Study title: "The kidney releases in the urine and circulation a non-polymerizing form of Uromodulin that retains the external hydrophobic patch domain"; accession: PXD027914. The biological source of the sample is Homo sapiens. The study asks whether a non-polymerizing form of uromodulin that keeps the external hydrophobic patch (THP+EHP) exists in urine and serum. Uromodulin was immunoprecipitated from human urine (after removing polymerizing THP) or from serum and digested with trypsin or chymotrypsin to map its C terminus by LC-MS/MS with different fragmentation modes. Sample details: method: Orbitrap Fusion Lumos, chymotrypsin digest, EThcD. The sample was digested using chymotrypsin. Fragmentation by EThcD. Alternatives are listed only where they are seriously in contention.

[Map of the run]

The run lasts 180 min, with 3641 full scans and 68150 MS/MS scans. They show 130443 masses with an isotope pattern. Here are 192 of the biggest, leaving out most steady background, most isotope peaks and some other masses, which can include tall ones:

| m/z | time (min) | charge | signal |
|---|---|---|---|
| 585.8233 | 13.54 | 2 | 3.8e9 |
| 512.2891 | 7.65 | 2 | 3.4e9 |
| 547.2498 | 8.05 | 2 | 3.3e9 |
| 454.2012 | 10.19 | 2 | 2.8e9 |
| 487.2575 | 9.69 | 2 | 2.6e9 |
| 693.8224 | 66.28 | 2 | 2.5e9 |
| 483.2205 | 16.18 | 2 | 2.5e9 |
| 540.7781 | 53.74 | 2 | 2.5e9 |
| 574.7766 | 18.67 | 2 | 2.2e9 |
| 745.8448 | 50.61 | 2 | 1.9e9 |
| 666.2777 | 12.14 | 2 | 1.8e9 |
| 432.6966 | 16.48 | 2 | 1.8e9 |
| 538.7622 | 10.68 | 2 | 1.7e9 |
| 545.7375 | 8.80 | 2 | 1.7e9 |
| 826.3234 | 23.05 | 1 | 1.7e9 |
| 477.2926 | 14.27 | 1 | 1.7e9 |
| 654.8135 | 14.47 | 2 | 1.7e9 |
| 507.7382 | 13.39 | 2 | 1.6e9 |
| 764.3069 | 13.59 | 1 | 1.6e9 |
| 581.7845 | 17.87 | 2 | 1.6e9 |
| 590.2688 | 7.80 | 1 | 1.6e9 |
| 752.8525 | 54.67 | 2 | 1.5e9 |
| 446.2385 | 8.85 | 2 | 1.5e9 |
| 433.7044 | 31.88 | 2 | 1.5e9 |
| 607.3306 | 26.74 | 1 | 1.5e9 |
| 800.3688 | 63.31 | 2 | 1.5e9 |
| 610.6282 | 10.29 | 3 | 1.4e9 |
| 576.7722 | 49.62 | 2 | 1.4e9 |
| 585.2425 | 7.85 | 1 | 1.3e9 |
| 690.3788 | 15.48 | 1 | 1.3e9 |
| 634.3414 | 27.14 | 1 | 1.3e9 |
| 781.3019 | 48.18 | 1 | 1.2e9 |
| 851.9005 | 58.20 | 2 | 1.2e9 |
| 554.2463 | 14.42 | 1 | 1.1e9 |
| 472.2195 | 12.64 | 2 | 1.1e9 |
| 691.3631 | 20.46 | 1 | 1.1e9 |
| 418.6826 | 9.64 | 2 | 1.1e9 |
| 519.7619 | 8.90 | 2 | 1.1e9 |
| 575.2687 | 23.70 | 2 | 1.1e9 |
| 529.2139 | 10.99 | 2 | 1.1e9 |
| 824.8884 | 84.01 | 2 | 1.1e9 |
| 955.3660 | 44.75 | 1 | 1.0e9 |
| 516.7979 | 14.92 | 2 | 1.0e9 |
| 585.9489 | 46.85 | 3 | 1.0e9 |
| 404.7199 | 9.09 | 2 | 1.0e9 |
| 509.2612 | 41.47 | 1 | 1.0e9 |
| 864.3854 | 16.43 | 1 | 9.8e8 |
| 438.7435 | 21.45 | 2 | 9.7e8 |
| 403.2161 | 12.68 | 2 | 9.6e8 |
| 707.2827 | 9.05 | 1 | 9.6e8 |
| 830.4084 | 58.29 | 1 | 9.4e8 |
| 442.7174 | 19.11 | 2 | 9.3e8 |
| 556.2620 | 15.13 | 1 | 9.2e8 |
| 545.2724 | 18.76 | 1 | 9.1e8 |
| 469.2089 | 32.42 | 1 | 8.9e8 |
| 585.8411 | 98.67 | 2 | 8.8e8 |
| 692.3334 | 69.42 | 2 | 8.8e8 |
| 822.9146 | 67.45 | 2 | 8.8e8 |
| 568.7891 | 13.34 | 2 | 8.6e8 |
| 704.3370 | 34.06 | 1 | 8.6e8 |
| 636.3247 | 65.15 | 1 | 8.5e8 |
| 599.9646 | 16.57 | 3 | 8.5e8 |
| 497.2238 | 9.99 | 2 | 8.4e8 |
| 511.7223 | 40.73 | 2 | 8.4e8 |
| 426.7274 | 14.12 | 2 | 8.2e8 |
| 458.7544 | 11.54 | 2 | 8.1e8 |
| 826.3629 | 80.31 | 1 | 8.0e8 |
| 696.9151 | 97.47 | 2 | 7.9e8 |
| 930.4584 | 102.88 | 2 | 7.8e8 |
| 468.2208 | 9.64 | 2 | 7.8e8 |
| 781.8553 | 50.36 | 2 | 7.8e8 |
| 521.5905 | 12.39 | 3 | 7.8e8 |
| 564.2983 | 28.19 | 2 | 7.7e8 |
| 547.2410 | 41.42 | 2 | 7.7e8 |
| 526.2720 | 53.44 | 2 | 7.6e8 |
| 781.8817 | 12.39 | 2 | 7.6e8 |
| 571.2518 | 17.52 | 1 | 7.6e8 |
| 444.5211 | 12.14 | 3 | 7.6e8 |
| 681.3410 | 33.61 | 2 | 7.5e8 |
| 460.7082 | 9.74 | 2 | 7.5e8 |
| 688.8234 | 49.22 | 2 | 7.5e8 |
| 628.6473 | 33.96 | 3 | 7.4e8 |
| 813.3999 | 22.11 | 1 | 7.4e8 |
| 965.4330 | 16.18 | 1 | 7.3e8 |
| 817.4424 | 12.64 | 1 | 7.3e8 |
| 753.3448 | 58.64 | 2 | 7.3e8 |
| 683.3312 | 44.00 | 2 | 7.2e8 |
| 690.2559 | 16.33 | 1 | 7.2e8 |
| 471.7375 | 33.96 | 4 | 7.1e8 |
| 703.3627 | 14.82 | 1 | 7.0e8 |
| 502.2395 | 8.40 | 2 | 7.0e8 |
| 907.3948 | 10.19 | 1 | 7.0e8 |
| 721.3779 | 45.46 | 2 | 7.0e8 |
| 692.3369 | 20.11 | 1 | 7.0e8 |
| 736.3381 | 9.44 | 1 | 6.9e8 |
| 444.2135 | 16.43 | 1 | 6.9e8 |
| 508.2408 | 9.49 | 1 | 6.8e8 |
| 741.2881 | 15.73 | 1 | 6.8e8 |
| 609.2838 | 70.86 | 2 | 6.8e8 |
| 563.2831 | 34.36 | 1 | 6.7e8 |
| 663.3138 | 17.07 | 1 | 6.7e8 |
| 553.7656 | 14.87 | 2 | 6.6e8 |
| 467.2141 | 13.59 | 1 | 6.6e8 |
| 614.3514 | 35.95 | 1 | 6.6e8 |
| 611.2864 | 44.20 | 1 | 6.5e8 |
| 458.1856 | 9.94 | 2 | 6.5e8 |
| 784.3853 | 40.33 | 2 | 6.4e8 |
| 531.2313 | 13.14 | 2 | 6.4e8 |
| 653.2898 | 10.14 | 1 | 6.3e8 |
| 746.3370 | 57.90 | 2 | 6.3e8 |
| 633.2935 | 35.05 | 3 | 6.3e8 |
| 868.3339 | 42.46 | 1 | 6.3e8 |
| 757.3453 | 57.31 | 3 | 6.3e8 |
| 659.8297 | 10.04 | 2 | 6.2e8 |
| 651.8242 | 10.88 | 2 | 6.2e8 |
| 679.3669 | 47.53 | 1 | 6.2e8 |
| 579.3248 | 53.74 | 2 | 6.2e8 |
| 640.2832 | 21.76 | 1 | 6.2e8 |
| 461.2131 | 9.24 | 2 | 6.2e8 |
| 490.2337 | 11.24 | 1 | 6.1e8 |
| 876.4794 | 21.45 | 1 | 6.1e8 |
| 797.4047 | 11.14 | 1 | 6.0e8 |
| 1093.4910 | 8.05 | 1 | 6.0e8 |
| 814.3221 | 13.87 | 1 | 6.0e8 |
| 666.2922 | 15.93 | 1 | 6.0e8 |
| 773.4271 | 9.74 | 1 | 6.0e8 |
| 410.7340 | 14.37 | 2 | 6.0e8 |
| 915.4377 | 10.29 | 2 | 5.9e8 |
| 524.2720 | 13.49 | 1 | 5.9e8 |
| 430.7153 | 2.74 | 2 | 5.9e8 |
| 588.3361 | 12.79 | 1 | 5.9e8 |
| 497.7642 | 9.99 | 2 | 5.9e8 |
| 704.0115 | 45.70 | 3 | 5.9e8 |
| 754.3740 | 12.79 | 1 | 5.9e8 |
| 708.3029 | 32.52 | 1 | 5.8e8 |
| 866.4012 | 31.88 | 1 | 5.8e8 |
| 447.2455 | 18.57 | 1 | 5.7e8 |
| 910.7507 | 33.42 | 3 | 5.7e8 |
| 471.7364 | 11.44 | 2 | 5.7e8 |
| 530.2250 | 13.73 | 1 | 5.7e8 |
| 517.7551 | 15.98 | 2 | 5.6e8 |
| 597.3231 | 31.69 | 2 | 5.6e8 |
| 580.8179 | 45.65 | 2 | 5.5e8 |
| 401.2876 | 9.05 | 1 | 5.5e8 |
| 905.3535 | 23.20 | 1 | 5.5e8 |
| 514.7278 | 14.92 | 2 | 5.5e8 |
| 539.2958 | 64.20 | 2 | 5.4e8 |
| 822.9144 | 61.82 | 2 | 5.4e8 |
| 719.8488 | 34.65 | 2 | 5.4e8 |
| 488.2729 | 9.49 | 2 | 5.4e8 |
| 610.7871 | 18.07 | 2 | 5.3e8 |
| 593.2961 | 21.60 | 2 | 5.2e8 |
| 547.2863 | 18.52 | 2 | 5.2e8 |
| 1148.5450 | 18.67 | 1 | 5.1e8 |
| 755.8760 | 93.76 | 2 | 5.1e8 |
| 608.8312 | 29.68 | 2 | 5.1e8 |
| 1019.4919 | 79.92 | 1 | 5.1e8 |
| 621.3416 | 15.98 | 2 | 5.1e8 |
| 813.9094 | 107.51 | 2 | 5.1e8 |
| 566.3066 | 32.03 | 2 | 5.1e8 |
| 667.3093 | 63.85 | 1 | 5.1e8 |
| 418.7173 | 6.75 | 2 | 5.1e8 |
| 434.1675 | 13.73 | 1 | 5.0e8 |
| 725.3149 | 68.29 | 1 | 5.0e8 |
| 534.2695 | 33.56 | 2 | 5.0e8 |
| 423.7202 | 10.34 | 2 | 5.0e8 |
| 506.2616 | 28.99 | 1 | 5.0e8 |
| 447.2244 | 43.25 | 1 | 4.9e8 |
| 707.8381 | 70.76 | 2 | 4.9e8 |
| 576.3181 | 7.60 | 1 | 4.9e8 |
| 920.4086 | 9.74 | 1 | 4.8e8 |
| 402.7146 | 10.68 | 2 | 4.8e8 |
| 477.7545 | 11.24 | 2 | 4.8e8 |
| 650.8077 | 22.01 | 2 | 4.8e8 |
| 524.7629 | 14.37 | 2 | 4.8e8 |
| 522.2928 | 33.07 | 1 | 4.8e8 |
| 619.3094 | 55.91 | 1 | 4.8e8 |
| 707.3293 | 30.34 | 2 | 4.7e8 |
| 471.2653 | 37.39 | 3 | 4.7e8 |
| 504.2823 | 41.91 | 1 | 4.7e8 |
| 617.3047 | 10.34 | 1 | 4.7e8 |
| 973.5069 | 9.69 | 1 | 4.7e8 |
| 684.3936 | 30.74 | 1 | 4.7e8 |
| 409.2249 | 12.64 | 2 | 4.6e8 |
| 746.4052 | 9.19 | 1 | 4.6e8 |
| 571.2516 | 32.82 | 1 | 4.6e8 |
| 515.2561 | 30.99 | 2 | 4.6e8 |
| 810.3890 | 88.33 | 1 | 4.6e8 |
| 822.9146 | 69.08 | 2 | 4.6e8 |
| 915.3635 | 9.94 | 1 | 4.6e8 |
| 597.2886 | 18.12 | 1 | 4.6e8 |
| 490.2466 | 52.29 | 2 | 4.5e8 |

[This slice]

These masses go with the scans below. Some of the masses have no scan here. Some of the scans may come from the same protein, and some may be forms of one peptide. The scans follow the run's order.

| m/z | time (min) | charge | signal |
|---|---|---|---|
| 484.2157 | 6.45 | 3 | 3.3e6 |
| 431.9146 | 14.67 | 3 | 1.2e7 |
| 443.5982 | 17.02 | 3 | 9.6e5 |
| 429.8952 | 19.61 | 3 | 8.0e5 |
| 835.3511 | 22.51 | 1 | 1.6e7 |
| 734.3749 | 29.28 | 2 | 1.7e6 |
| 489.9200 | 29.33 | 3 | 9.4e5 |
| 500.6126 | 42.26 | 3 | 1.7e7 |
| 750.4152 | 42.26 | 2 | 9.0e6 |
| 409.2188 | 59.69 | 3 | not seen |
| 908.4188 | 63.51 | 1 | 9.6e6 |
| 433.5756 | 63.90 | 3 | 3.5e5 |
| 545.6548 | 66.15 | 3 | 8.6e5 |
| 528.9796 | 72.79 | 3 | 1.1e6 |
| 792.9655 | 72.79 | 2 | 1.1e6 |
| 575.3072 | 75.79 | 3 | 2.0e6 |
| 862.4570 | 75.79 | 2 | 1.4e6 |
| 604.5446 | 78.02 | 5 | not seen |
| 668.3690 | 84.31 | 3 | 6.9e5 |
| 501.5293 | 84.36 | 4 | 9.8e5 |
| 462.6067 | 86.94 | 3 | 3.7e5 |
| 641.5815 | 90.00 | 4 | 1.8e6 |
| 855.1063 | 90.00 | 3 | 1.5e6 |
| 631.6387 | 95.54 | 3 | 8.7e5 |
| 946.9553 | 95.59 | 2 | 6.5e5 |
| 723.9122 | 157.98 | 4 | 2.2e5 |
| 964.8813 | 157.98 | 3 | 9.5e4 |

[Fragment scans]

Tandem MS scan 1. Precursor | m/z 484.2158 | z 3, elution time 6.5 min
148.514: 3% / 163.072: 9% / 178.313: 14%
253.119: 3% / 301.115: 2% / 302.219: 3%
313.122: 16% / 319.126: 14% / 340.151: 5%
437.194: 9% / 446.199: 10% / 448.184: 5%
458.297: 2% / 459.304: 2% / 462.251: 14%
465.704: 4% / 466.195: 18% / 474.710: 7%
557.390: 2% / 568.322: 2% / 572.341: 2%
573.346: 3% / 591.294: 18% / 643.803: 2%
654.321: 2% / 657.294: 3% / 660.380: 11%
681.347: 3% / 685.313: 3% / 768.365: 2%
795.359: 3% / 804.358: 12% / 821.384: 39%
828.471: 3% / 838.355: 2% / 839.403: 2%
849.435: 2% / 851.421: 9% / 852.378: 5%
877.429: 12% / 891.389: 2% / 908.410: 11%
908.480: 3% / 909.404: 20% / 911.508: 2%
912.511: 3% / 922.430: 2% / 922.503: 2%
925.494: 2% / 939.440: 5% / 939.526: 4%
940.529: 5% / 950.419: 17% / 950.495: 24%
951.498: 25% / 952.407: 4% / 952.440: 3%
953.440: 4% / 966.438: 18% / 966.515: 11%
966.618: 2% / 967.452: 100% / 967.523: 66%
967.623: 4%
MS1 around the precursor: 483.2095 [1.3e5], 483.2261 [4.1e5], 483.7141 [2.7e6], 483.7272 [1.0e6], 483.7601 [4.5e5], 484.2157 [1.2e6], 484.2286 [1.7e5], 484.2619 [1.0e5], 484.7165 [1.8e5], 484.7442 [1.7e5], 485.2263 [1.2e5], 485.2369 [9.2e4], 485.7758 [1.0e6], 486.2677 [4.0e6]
Best hit: no peptide assigned

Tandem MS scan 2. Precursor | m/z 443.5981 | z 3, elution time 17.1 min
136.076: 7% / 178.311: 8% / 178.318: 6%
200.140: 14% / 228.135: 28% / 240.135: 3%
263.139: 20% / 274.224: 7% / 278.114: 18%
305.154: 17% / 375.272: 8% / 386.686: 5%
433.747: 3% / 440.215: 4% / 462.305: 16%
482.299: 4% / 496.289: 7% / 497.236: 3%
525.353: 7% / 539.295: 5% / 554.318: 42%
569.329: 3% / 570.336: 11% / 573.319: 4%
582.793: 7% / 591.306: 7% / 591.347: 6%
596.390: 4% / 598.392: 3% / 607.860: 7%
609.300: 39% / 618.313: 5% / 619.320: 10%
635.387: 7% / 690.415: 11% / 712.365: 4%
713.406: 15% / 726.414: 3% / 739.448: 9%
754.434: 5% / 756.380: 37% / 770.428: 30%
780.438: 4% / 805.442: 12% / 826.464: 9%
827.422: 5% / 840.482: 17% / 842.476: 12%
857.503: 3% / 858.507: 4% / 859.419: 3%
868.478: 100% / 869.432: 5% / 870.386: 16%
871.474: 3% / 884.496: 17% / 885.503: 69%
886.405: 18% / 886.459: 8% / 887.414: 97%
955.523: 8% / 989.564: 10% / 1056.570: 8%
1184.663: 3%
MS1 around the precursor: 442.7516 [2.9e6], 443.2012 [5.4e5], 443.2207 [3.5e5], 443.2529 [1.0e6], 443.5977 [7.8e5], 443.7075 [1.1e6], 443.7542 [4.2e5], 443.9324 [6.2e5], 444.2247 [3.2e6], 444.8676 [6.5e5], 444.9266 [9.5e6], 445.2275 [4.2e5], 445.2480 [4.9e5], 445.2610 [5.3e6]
Best hit: KKTSEVDLAKPL
Estimated confidence: secure, 99%
From: Programmed cell death 6-interacting protein (PDCD6IP, Q8WUM4)
Ions assigned:
| m/z | ion |
|---|---|
| 274.224 | c2 |
| 375.272 | c3 |
| 462.305 | c4 |
| 525.353 | z5 |
| 591.347 | c5 |
| 607.860 | c11^2 |
| 690.415 | c6 |
| 739.448 | z7 |
| 805.442 | c7 |
| 955.523 | z9 |
| 989.564 | c9 |
| 1056.570 | z10 |
| 1184.663 | z11 |

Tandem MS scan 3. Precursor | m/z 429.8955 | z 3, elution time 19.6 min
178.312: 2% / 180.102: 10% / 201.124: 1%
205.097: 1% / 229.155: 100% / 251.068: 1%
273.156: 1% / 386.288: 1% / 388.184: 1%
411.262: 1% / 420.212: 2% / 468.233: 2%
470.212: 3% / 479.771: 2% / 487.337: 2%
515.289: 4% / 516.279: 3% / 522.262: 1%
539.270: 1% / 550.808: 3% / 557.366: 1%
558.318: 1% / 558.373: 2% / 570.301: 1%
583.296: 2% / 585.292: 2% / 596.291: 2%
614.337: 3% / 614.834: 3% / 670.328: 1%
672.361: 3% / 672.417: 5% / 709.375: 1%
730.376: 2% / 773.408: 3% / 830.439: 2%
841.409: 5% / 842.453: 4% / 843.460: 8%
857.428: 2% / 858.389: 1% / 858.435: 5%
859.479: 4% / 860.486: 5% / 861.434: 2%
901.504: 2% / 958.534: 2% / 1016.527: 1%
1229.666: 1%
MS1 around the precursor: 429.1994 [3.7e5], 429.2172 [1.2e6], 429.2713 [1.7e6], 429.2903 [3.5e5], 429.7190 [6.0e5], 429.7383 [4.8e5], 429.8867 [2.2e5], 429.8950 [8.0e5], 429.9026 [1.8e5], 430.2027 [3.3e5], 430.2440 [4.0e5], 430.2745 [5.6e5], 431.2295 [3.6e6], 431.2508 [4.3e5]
Best hit: SPADKTNVKAAW
Estimated confidence: probable, 90%
From: Hemoglobin subunit alpha (HBA1, P69905) (or a close relative)
Ions assigned:
| m/z | ion |
|---|---|
| 205.097 | y1 |
| 273.156 | c3 |
| 388.184 | c4 |
| 479.771 | c9^2 |
| 515.289 | c10^2 |
| 516.279 | c5 |
| 550.808 | c11^2 |
| 558.318 | z5 |
| 672.361 | z6 |
| 773.408 | z7 |
| 830.439 | c8 |
| 901.504 | z8 |
| 958.534 | c9 |
| 1016.527 | z9 |

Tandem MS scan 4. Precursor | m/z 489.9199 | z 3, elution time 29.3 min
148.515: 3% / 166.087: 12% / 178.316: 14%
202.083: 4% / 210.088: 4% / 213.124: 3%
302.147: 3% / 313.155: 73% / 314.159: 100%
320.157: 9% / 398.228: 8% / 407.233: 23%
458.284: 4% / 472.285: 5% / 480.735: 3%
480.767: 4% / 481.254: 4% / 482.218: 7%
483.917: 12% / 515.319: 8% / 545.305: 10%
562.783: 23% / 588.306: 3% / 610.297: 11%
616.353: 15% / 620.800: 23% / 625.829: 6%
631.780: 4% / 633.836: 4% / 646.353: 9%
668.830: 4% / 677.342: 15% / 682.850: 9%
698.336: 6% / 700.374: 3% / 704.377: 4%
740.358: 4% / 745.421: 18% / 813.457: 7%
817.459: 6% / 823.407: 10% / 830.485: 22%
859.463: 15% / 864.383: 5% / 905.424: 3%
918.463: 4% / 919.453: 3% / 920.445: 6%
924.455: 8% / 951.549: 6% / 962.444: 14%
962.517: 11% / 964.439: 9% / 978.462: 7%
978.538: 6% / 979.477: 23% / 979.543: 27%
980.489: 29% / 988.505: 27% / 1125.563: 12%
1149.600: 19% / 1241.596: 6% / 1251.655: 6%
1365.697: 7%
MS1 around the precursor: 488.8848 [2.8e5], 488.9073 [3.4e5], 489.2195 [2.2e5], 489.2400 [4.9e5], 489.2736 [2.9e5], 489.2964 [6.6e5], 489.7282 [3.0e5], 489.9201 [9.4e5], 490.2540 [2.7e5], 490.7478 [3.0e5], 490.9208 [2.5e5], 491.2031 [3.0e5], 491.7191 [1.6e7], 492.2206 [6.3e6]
Best hit: SNTKPTVNEHDLL
Estimated confidence: secure, 99%
From: Vacuolar protein sorting-associated protein 4B (VPS4B, O75351)
Ions assigned:
| m/z | ion |
|---|---|
| 202.083 | b2 |
| 320.157 | c3 |
| 481.254 | z4 |
| 483.917 | p-H2O^3 |
| 545.305 | c5 |
| 610.297 | z5 |
| 620.800 | c11^2 |
| 625.829 | z11^2 |
| 633.836 | y11^2 |
| 646.353 | c6 |
| 668.830 | b12^2 |
| 677.342 | c12^2 |
| 682.850 | z12^2 |
| 740.358 | y6 |
| 745.421 | c7 |
| 823.407 | z7 |
| 859.463 | c8 |
| 924.455 | z8 |
| 988.505 | c9 |
| 1125.563 | c10 |
| 1149.600 | z10 |
| 1251.655 | z11+H |
| 1365.697 | z12+H |

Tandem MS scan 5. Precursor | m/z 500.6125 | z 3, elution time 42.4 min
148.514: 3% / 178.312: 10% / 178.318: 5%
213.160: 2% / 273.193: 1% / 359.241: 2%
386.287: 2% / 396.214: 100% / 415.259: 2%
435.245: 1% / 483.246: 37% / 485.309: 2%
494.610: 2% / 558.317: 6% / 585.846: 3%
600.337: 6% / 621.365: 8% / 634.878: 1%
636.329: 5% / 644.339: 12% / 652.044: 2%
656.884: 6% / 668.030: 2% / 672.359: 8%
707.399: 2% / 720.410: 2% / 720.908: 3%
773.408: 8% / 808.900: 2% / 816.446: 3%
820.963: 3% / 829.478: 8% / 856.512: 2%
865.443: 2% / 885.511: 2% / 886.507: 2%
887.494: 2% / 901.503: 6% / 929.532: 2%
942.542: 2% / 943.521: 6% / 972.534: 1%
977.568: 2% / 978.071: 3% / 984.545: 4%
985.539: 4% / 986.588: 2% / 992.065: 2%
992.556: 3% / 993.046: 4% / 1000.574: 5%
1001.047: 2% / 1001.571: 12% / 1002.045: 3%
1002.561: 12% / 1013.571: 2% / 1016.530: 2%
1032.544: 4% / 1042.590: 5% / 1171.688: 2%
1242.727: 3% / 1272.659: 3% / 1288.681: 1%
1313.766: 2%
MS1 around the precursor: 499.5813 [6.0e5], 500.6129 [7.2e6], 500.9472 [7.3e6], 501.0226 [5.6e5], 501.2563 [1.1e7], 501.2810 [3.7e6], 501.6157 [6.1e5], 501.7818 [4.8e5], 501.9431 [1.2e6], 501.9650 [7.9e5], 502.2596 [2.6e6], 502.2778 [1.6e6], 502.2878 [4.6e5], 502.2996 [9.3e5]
Compared with scan 3, this peptide measures about 212.15 Da heavier. The peaks in common include that scan's z5, z6, z7, z8 and z9. Moved by the same mass, divided by the ion's charge: that scan's c3 to 485.309 (c5 here), c4 to 600.337 (c6 here), c8 to 1042.590 (c10 here), c9^2 to 585.846 (c11^2 here), c10^2 to 621.365 (c12^2 here).
Best hit: VLSPADKTNVKAAW
Estimated confidence: secure, 99%
From: Hemoglobin subunit alpha (HBA1, P69905) (or a close relative)
Ions assigned:
| m/z | ion |
|---|---|
| 213.160 | b2 |
| 485.309 | c5 |
| 494.610 | p-H2O^3 |
| 558.317 | z5 |
| 585.846 | c11^2 |
| 600.337 | c6 |
| 621.365 | c12^2 |
| 636.329 | z12^2 |
| 644.339 | y12^2 |
| 656.884 | c13^2 |
| 672.359 | z6 |
| 773.408 | z7 |
| 829.478 | c8 |
| 901.503 | z8 |
| 943.521 | c9 |
| 1016.530 | z9 |
| 1032.544 | y9 |
| 1042.590 | c10 |
| 1272.659 | z12+H |

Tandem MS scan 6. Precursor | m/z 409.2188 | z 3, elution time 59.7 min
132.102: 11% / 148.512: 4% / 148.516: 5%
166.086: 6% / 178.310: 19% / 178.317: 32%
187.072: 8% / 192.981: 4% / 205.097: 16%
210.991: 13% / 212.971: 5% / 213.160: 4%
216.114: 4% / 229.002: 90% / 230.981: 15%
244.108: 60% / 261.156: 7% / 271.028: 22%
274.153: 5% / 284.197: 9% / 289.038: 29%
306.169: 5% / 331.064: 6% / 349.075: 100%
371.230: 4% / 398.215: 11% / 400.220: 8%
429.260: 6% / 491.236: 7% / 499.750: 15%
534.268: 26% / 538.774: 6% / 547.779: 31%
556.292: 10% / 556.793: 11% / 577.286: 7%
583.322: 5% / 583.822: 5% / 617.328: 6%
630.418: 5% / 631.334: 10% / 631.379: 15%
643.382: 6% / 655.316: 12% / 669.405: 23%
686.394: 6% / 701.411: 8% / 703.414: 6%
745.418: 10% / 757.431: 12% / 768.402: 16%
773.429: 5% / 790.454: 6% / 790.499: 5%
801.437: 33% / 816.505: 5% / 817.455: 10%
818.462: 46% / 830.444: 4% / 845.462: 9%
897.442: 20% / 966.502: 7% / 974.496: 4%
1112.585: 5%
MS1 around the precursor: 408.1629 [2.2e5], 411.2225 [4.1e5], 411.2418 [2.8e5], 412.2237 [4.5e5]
Best hit: DKHEGALETLL
Estimated confidence: secure, 98%
From: Programmed cell death 6-interacting protein (PDCD6IP, Q8WUM4)
Ions assigned:
| m/z | ion |
|---|---|
| 132.102 | y1 |
| 261.156 | c2 |
| 398.215 | c3 |
| 491.236 | b9^2 |
| 499.750 | c9^2 |
| 538.774 | b10-H2O^2 |
| 547.779 | b10^2 |
| 556.292 | c10^2 |
| 556.793 | c10^2 M+1 |
| 643.382 | z6 |
| 655.316 | c6 |
| 701.411 | z7+H |
| 768.402 | c7 |
| 845.462 | y8 |
| 897.442 | c8 |
| 966.502 | z9 |

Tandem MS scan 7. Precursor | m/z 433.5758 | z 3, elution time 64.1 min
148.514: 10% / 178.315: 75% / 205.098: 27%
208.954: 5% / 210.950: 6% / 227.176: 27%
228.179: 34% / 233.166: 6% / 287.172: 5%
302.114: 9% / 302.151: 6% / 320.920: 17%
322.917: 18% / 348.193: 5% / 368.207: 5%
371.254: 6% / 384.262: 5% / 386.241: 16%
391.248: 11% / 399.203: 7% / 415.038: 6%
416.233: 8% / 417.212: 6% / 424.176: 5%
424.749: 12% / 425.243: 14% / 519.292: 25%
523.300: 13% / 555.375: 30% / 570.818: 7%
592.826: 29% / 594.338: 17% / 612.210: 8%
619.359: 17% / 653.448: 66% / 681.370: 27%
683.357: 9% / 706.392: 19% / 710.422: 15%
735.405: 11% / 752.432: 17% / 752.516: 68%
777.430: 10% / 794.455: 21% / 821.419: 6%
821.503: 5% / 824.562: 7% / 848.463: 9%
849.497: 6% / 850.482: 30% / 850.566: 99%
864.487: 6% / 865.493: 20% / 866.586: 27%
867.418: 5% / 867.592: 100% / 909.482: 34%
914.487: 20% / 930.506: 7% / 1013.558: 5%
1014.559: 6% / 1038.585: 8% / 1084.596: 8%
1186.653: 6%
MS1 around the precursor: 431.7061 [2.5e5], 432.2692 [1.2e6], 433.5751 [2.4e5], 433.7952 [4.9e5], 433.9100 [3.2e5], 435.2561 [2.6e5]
Best hit: TPAVHASLDKFL
Estimated confidence: secure, 99%
From: Hemoglobin subunit alpha (HBA1, P69905) (or a close relative)
Ions assigned:
| m/z | ion |
|---|---|
| 287.172 | c3 |
| 386.241 | c4 |
| 391.248 | z3 |
| 519.292 | c10^2 |
| 523.300 | c5 |
| 592.826 | c11^2 |
| 594.338 | c6 |
| 619.359 | z5 |
| 681.370 | c7 |
| 706.392 | z6 |
| 777.430 | b8 |
| 794.455 | c8 |
| 909.482 | c9 |
| 914.487 | z8 |
| 930.506 | y8 |
| 1013.558 | z9 |
| 1014.559 | z9+H |
| 1084.596 | z10 |

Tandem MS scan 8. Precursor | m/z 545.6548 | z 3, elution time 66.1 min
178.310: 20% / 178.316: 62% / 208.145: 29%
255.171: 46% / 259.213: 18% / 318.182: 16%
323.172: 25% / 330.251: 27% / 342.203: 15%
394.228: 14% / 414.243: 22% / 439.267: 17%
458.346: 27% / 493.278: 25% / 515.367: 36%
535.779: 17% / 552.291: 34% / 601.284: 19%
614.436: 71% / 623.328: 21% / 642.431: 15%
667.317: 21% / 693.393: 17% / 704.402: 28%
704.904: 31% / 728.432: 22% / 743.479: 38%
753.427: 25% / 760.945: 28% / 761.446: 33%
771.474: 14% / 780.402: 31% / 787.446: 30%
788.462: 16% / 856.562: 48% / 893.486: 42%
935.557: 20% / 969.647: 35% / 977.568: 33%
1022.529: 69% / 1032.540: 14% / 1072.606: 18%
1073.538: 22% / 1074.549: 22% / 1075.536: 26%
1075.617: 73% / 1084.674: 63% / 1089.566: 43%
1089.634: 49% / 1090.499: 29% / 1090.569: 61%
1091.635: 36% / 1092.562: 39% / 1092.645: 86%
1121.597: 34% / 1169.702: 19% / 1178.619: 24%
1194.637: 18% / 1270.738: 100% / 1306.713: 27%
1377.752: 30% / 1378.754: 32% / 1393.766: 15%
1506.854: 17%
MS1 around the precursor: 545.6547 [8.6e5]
Best hit: IKAKGVEILDEGHIL
Estimated confidence: secure, 99%
From: Hemicentin-1 (HMCN1, Q96RW7)
Ions assigned:
| m/z | ion |
|---|---|
| 259.213 | c2 |
| 330.251 | c3 |
| 342.203 | internal VEI |
| 439.267 | y4 |
| 458.346 | c4 |
| 515.367 | c5 |
| 552.291 | z5 |
| 614.436 | c6 |
| 667.317 | z6 |
| 704.402 | c13^2 |
| 704.904 | c13^2 M+1 |
| 743.479 | c7 |
| 753.427 | z14^2 |
| 760.945 | c14^2 |
| 761.446 | c14^2 M+1 |
| 780.402 | z7 |
| 856.562 | c8 |
| 893.486 | z8 |
| 969.647 | c9 |
| 1022.529 | z9 |
| 1084.674 | c10 |
| 1121.597 | z10 |
| 1178.619 | z11 |
| 1194.637 | y11 |
| 1270.738 | c12 |
| 1306.713 | z12 |
| 1377.752 | z13 |
| 1378.754 | z13+H |
| 1393.766 | y13 |
| 1506.854 | z14+H |

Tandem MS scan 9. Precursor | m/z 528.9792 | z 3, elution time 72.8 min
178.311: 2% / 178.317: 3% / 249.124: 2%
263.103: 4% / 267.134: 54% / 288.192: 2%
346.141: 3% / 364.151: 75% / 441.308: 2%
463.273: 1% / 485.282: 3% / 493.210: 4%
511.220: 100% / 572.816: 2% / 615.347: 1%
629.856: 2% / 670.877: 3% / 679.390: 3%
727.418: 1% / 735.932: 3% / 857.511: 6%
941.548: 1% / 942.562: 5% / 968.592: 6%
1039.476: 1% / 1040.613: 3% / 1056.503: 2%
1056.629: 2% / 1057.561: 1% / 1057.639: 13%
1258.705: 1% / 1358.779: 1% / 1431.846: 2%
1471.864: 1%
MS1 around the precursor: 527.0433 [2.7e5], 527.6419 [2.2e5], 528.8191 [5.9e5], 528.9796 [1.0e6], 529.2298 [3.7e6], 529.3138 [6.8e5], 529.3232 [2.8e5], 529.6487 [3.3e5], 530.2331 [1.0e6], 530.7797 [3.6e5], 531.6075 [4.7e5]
Best hit: HRAAPQPSTVVPVLL
Estimated confidence: probable, 90%
From: von Willebrand factor A domain-containing protein 7 (VWA7, Q9Y334)
Ions assigned:
| m/z | ion |
|---|---|
| 441.308 | y4 |
| 572.816 | b11^2 |
| 629.856 | c12^2 |
| 670.877 | b13^2 |
| 679.390 | c13^2 |
| 727.418 | b14^2 |
| 735.932 | c14^2 |
| 1258.705 | c12 |
| 1431.846 | z14 |

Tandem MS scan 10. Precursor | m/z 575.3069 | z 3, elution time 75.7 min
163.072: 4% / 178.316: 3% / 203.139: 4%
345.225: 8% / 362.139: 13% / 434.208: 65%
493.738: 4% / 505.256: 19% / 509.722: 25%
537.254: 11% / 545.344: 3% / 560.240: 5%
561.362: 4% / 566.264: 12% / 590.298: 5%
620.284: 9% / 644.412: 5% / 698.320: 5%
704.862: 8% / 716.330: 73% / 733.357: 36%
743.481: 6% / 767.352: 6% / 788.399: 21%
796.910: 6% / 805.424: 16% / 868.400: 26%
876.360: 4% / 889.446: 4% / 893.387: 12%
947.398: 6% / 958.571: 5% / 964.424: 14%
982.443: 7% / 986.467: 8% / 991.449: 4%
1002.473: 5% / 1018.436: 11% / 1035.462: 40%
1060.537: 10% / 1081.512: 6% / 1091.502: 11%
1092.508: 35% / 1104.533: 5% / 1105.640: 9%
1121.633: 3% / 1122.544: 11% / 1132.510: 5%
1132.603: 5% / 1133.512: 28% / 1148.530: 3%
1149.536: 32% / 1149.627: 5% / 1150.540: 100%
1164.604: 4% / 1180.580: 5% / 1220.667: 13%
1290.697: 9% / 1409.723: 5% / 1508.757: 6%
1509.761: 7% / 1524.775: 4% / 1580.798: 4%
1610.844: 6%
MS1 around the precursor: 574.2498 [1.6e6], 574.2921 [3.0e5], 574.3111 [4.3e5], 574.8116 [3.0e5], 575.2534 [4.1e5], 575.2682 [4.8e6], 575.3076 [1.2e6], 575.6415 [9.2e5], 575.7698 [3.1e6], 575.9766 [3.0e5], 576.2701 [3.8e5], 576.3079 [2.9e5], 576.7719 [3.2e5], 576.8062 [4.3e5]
Best hit: KAAGC[Carbamidomethyl]DFTNVVKTTVL
Estimated confidence: secure, 99%
From: 2-iminobutanoate/2-iminopropanoate deaminase (RIDA, P52758)
Ions assigned:
| m/z | ion |
|---|---|
| 345.225 | c4 |
| 505.256 | c5 |
| 545.344 | z5 |
| 561.362 | y5 |
| 620.284 | c6 |
| 644.412 | z6 |
| 743.481 | z7 |
| 767.352 | c7 |
| 788.399 | b15-NH3^2 |
| 796.910 | b15^2 |
| 805.424 | c15^2 |
| 868.400 | c8 |
| 947.398 | b9-H2O |
| 958.571 | z9 |
| 982.443 | c9 |
| 1081.512 | c10 |
| 1105.640 | z10 |
| 1180.580 | c11 |
| 1220.667 | z11 |
| 1409.723 | c13 |
| 1508.757 | z14 |
| 1509.761 | z14+H |
| 1524.775 | y14 |
| 1580.798 | z15+H |

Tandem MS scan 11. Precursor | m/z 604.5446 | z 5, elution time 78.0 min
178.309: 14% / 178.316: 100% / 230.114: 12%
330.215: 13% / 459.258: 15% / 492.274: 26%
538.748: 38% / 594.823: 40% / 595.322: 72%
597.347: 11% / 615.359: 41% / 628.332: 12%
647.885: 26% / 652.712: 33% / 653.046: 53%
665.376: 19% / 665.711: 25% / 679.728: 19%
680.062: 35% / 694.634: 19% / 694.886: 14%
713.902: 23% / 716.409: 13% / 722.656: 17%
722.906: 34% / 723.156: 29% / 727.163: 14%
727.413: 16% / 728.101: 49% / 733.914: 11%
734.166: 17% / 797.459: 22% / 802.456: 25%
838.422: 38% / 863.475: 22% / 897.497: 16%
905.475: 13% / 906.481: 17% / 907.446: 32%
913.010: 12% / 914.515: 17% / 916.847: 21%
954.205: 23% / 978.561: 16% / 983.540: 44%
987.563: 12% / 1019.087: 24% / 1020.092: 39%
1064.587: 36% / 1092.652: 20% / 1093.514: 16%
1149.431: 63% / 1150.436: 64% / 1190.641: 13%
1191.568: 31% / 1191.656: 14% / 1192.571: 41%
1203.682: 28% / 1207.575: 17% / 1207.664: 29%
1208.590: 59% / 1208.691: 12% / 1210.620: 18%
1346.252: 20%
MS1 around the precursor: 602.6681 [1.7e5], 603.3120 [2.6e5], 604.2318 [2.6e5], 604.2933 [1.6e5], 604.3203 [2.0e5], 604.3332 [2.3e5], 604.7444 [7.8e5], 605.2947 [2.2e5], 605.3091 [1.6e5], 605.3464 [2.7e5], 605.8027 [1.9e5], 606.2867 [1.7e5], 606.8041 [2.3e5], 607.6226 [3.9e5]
Best hit: AALGERRPDLVVEVAHPKIIHESGAQIL
Estimated confidence: probable, 90%
From: Aspartate dehydrogenase domain-containing protein (ASPDH, A6ND91)
Ions assigned:
| m/z | ion |
|---|---|
| 330.215 | c4 |
| 459.258 | c5 |
| 492.274 | c9^2 |
| 615.359 | c6 |
| 647.885 | c12^2 |
| 652.712 | c18^3 |
| 653.046 | c18^3 M+1 |
| 679.728 | z19^3 |
| 680.062 | z19^3 M+1 |
| 694.886 | b13-H2O^2 |
| 713.902 | z13^2 |
| 728.101 | c20^3 |
| 797.459 | c15^2 |
| 802.456 | z22^3 |
| 838.422 | z8 |
| 863.475 | z16^2 |
| 897.497 | z24^3 |
| 913.010 | z17^2 |
| 914.515 | c17^2 |
| 954.205 | z26^3 |
| 978.561 | c18^2 |
| 983.540 | c9 |
| 1019.087 | z19^2 |
| 1064.587 | z10 |
| 1207.664 | b22-NH3^2 |

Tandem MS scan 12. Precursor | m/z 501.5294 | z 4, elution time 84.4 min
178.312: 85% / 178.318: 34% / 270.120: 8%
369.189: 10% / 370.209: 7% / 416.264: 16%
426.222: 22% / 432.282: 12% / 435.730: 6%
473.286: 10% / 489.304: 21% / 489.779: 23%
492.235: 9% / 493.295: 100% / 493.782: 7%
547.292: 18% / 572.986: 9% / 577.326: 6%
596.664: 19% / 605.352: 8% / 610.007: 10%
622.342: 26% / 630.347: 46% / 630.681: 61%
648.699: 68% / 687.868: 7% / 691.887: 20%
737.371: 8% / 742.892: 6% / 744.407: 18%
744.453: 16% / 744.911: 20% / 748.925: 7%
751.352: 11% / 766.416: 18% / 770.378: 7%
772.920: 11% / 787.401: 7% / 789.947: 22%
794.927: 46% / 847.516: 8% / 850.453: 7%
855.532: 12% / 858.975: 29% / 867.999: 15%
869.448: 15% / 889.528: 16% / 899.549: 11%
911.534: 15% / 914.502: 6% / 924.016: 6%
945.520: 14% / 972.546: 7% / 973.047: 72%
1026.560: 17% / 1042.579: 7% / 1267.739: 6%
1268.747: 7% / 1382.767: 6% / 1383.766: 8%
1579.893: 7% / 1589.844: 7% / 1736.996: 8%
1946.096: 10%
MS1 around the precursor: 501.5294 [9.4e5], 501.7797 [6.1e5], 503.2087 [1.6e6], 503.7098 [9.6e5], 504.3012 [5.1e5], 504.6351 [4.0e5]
Best hit: HDRVPDLKDLDPIGKATL
Estimated confidence: secure, 99%
From: Programmed cell death 6-interacting protein (PDCD6IP, Q8WUM4)
Ions assigned:
| m/z | ion |
|---|---|
| 270.120 | c2 |
| 369.189 | c6^2 |
| 416.264 | z4 |
| 426.222 | c3 |
| 432.282 | y4 |
| 473.286 | z5 |
| 489.304 | y5 |
| 489.779 | c8^2 |
| 547.292 | c9^2 |
| 572.986 | c15^3 |
| 577.326 | y11-NH3^2 |
| 596.664 | c16^3 |
| 622.342 | c5 |
| 630.347 | c17^3 |
| 630.681 | c17^3 M+1 |
| 691.887 | z13^2 |
| 737.371 | c6 |
| 766.416 | c13^2 |
| 789.947 | z15^2 |
| 794.927 | c14^2 |
| 850.453 | c7 |
| 858.975 | c15^2 |
| 867.999 | z16^2 |
| 911.534 | z9 |
| 1026.560 | z10 |
| 1042.579 | y10 |
| 1267.739 | z12 |
| 1268.747 | z12+H |
| 1382.767 | z13 |
| 1383.766 | z13+H |
| 1579.893 | z15+H |

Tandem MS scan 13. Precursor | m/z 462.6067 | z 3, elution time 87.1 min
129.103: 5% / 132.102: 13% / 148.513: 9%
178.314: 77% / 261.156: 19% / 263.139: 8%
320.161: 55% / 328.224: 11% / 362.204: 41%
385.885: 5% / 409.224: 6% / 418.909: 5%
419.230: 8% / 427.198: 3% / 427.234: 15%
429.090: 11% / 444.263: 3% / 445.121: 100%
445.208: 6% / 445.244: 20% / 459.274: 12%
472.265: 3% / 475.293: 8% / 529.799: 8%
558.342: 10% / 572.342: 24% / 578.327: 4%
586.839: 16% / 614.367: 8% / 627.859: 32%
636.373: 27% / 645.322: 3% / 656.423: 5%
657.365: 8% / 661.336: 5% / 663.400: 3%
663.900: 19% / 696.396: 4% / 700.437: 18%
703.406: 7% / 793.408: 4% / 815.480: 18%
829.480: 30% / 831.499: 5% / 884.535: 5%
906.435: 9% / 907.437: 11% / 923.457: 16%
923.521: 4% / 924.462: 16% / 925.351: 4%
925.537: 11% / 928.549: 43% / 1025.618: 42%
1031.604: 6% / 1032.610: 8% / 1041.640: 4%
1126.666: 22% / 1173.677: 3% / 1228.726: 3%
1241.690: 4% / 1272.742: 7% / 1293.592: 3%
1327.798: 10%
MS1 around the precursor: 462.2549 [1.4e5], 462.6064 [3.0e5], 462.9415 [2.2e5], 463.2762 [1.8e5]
Best hit: KDTLPKEVFPVL
Estimated confidence: secure, 99%
From: Programmed cell death 6-interacting protein (PDCD6IP, Q8WUM4)
Ions assigned:
| m/z | ion |
|---|---|
| 132.102 | y1 |
| 261.156 | c2 |
| 328.224 | y3 |
| 362.204 | c3 |
| 459.274 | z4 |
| 475.293 | y4 |
| 529.799 | b9^2 |
| 558.342 | z5 |
| 572.342 | c5 |
| 578.327 | b10^2 |
| 586.839 | c10^2 |
| 627.859 | b11^2 |
| 636.373 | c11^2 |
| 700.437 | c6 |
| 703.406 | y6 |
| 815.480 | z7 |
| 829.480 | c7 |
| 831.499 | y7 |
| 928.549 | y8 |
| 1025.618 | z9 |
| 1041.640 | y9 |
| 1126.666 | z10 |
| 1241.690 | z11 |

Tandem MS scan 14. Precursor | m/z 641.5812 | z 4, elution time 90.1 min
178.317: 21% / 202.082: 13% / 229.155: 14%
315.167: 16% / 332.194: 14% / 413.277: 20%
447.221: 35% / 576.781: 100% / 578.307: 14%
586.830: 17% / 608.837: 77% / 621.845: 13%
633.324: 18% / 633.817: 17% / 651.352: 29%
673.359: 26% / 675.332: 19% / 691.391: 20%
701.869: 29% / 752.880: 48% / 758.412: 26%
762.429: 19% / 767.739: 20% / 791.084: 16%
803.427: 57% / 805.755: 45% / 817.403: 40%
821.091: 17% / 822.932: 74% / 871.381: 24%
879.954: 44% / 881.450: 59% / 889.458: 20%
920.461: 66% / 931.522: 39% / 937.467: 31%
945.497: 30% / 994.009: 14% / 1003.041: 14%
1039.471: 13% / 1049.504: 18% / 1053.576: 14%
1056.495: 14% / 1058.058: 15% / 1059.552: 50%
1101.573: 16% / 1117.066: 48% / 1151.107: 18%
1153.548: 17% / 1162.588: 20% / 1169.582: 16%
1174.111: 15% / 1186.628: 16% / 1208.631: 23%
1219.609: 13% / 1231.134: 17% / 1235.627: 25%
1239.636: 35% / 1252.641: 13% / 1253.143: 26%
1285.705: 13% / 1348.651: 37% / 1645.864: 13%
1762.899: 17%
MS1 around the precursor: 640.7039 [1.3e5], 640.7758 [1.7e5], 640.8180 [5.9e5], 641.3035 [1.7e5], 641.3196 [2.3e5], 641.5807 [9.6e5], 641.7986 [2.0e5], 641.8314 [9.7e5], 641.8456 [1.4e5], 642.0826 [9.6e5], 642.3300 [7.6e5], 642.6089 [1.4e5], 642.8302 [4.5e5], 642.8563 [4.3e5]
Best hit: SNLDEVKKEREGLENDLKSVNF
Estimated confidence: secure, 99%
From: Programmed cell death 6-interacting protein (PDCD6IP, Q8WUM4)
Ions assigned:
| m/z | ion |
|---|---|
| 202.082 | b2 |
| 315.167 | b3 |
| 332.194 | c3 |
| 447.221 | c4 |
| 578.307 | z5 |
| 608.837 | c10^2 |
| 673.359 | c11^2 |
| 675.332 | c6 |
| 691.391 | z6 |
| 701.869 | c12^2 |
| 752.880 | z13^2 |
| 758.412 | c13^2 |
| 767.739 | c20^3 |
| 803.427 | c7 |
| 805.755 | c21^3 |
| 817.403 | z14^2 |
| 822.932 | c14^2 |
| 879.954 | c15^2 |
| 881.450 | z15^2 |
| 889.458 | y15^2 |
| 920.461 | z8 |
| 931.522 | c8 |
| 937.467 | c16^2 |
| 945.497 | z16^2 |
| 994.009 | c17^2 |
| 1003.041 | y17^2 |
| 1049.504 | z9 |
| 1058.058 | c18^2 |
| 1059.552 | z18^2 |
| 1101.573 | c19^2 |
| 1117.066 | z19^2 |
| 1151.107 | c20^2 |
| 1162.588 | z10 |
| 1219.609 | z11 |
| 1235.627 | y11 |
| 1348.651 | z12 |
| 1762.899 | z15+H |

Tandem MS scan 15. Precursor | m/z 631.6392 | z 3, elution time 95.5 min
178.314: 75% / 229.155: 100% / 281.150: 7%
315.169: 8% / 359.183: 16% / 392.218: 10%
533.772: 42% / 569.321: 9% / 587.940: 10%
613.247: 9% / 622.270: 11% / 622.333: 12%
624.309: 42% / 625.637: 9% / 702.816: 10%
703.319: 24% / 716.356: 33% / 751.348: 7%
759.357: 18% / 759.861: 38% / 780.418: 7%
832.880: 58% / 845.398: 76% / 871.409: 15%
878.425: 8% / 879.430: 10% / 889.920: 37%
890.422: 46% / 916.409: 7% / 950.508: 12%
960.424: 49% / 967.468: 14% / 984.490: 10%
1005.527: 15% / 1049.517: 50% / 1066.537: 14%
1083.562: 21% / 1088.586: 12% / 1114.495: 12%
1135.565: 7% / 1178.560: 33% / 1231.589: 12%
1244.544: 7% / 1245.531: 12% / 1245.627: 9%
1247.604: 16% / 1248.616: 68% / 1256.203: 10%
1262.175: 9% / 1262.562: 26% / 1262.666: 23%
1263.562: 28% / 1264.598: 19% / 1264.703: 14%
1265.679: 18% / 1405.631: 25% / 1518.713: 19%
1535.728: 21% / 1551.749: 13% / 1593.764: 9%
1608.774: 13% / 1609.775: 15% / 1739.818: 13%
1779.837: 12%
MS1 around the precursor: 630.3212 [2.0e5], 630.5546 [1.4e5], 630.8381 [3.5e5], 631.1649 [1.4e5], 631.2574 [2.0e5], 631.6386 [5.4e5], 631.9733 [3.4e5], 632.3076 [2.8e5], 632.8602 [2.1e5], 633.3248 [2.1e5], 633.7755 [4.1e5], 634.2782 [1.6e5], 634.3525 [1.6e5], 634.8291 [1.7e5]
Best hit: HFGIPM[Oxidation]EDGPHPGLYPL
Estimated confidence: secure, 99%
From: von Willebrand factor A domain-containing protein 7 (VWA7, Q9Y334)
Ions assigned:
| m/z | ion |
|---|---|
| 229.155 | y2 |
| 359.183 | c3 |
| 392.218 | y3 |
| 569.321 | c5 |
| 625.637 | p-H2O^3 |
| 703.319 | c13^2 |
| 716.356 | c6 |
| 751.348 | b14^2 |
| 759.861 | c14^2 |
| 780.418 | z7 |
| 832.880 | b15^2 |
| 845.398 | c7 |
| 878.425 | y16^2 |
| 889.920 | c16^2 |
| 890.422 | c16^2 M+1 |
| 950.508 | y9 |
| 960.424 | c8 |
| 1049.517 | z10 |
| 1114.495 | c10 |
| 1178.560 | z11 |
| 1405.631 | c13 |
| 1518.713 | c14 |
| 1535.728 | z14 |
| 1551.749 | y14 |
| 1593.764 | z15+H |
| 1608.774 | y15 |
| 1609.775 | y15 M+1 |
| 1739.818 | z16 |

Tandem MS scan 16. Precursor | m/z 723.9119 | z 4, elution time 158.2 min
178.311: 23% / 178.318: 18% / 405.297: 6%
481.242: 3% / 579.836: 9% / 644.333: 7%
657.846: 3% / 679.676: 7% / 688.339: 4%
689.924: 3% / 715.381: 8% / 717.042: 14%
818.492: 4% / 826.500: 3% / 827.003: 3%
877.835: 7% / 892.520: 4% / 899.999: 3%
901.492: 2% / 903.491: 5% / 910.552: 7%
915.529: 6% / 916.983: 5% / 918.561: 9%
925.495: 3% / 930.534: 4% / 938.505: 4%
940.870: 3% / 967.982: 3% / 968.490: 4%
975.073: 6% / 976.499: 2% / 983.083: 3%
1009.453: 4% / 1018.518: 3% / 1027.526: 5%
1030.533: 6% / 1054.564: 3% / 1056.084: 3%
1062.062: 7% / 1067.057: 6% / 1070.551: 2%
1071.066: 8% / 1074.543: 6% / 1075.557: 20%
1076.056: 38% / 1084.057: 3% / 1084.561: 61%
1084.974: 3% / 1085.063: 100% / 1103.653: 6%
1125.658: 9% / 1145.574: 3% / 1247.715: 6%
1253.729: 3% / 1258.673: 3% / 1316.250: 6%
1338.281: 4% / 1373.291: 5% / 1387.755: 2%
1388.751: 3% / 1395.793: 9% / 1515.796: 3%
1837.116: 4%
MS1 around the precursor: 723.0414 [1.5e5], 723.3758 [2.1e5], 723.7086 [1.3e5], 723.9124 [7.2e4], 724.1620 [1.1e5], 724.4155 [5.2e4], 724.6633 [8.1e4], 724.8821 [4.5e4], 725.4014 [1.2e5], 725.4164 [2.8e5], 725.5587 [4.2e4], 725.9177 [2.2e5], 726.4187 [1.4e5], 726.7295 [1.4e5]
Best hit: SDVAGLEGAKEALKEAVILPIKFPHLF
Estimated confidence: probable, 90%
From: Vacuolar protein sorting-associated protein 4B (VPS4B, O75351)
Ions assigned:
| m/z | ion |
|---|---|
| 644.333 | z5 |
| 688.339 | c7-H |
| 689.924 | z12^2 |
| 818.492 | z14^2 |
| 826.500 | y14^2 |
| 827.003 | y14^2 M+1 |
| 877.835 | c25^3 |
| 899.999 | c18^2 |
| 910.552 | z16^2 |
| 915.529 | c26^3 |
| 918.561 | y16^2 |
| 930.534 | z26^3 |
| 975.073 | z17^2 |
| 983.083 | y17^2 |
| 1074.543 | c11 |
| 1125.658 | c22^2 |
| 1145.574 | c12 |
| 1247.715 | c24^2 |
| 1258.673 | c13 |
| 1316.250 | c25^2 |
| 1515.796 | c15 |

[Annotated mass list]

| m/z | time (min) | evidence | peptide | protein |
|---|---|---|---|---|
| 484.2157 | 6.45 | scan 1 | no label | - |
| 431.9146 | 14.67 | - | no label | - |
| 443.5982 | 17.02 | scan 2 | KKTSEVDLAKPL | PDCD6IP |
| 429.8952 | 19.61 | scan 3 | SPADKTNVKAAW | HBA1 (or a close relative) |
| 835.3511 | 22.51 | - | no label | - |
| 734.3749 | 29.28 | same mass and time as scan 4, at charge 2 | SNTKPTVNEHDLL | VPS4B |
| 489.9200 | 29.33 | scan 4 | SNTKPTVNEHDLL | VPS4B |
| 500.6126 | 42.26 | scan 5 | VLSPADKTNVKAAW | HBA1 (or a close relative) |
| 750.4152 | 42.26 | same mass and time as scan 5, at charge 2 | VLSPADKTNVKAAW | HBA1 (or a close relative) |
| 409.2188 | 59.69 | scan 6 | DKHEGALETLL | PDCD6IP |
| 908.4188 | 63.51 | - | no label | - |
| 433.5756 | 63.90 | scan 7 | TPAVHASLDKFL | HBA1 (or a close relative) |
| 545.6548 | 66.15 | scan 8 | IKAKGVEILDEGHIL | HMCN1 |
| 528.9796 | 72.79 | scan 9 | HRAAPQPSTVVPVLL | VWA7 |
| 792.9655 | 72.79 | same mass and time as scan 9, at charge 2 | HRAAPQPSTVVPVLL | VWA7 |
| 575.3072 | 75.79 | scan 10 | KAAGC[Carbamidomethyl]DFTNVVKTTVL | RIDA |
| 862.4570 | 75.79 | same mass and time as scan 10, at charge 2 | KAAGC[Carbamidomethyl]DFTNVVKTTVL | RIDA |
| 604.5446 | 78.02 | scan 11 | AALGERRPDLVVEVAHPKIIHESGAQIL | ASPDH |
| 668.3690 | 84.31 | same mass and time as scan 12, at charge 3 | HDRVPDLKDLDPIGKATL | PDCD6IP |
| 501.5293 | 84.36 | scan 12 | HDRVPDLKDLDPIGKATL | PDCD6IP |
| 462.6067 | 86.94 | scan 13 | KDTLPKEVFPVL | PDCD6IP |
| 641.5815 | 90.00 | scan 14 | SNLDEVKKEREGLENDLKSVNF | PDCD6IP |
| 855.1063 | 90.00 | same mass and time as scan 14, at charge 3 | SNLDEVKKEREGLENDLKSVNF | PDCD6IP |
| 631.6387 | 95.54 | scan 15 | HFGIPM[Oxidation]EDGPHPGLYPL | VWA7 |
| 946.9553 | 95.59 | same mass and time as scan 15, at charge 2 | HFGIPM[Oxidation]EDGPHPGLYPL | VWA7 |
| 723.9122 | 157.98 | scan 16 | SDVAGLEGAKEALKEAVILPIKFPHLF | VPS4B |
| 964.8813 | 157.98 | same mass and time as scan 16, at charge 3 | SDVAGLEGAKEALKEAVILPIKFPHLF | VPS4B |

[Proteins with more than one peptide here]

- Scans 2, 6, 12, 13 and 14: 5 peptides of Programmed cell death 6-interacting protein (PDCD6IP, Q8WUM4). These scans cover residues 10-21, 59-69, 234-245, 320-337 and 557-578 of its 868 residues.
- Scans 3, 5 and 7: 3 peptides of Hemoglobin subunit alpha (HBA1, P69905). These scans cover residues 2-15 and 119-130 of its 142 residues.
- Scans 4 and 16: 2 peptides of Vacuolar protein sorting-associated protein 4B (VPS4B, O75351). These scans cover residues 134-160 and 419-431 of its 444 residues.
- Scans 9 and 15: 2 peptides of von Willebrand factor A domain-containing protein 7 (VWA7, Q9Y334). These scans cover residues 606-622 and 713-727 of its 891 residues.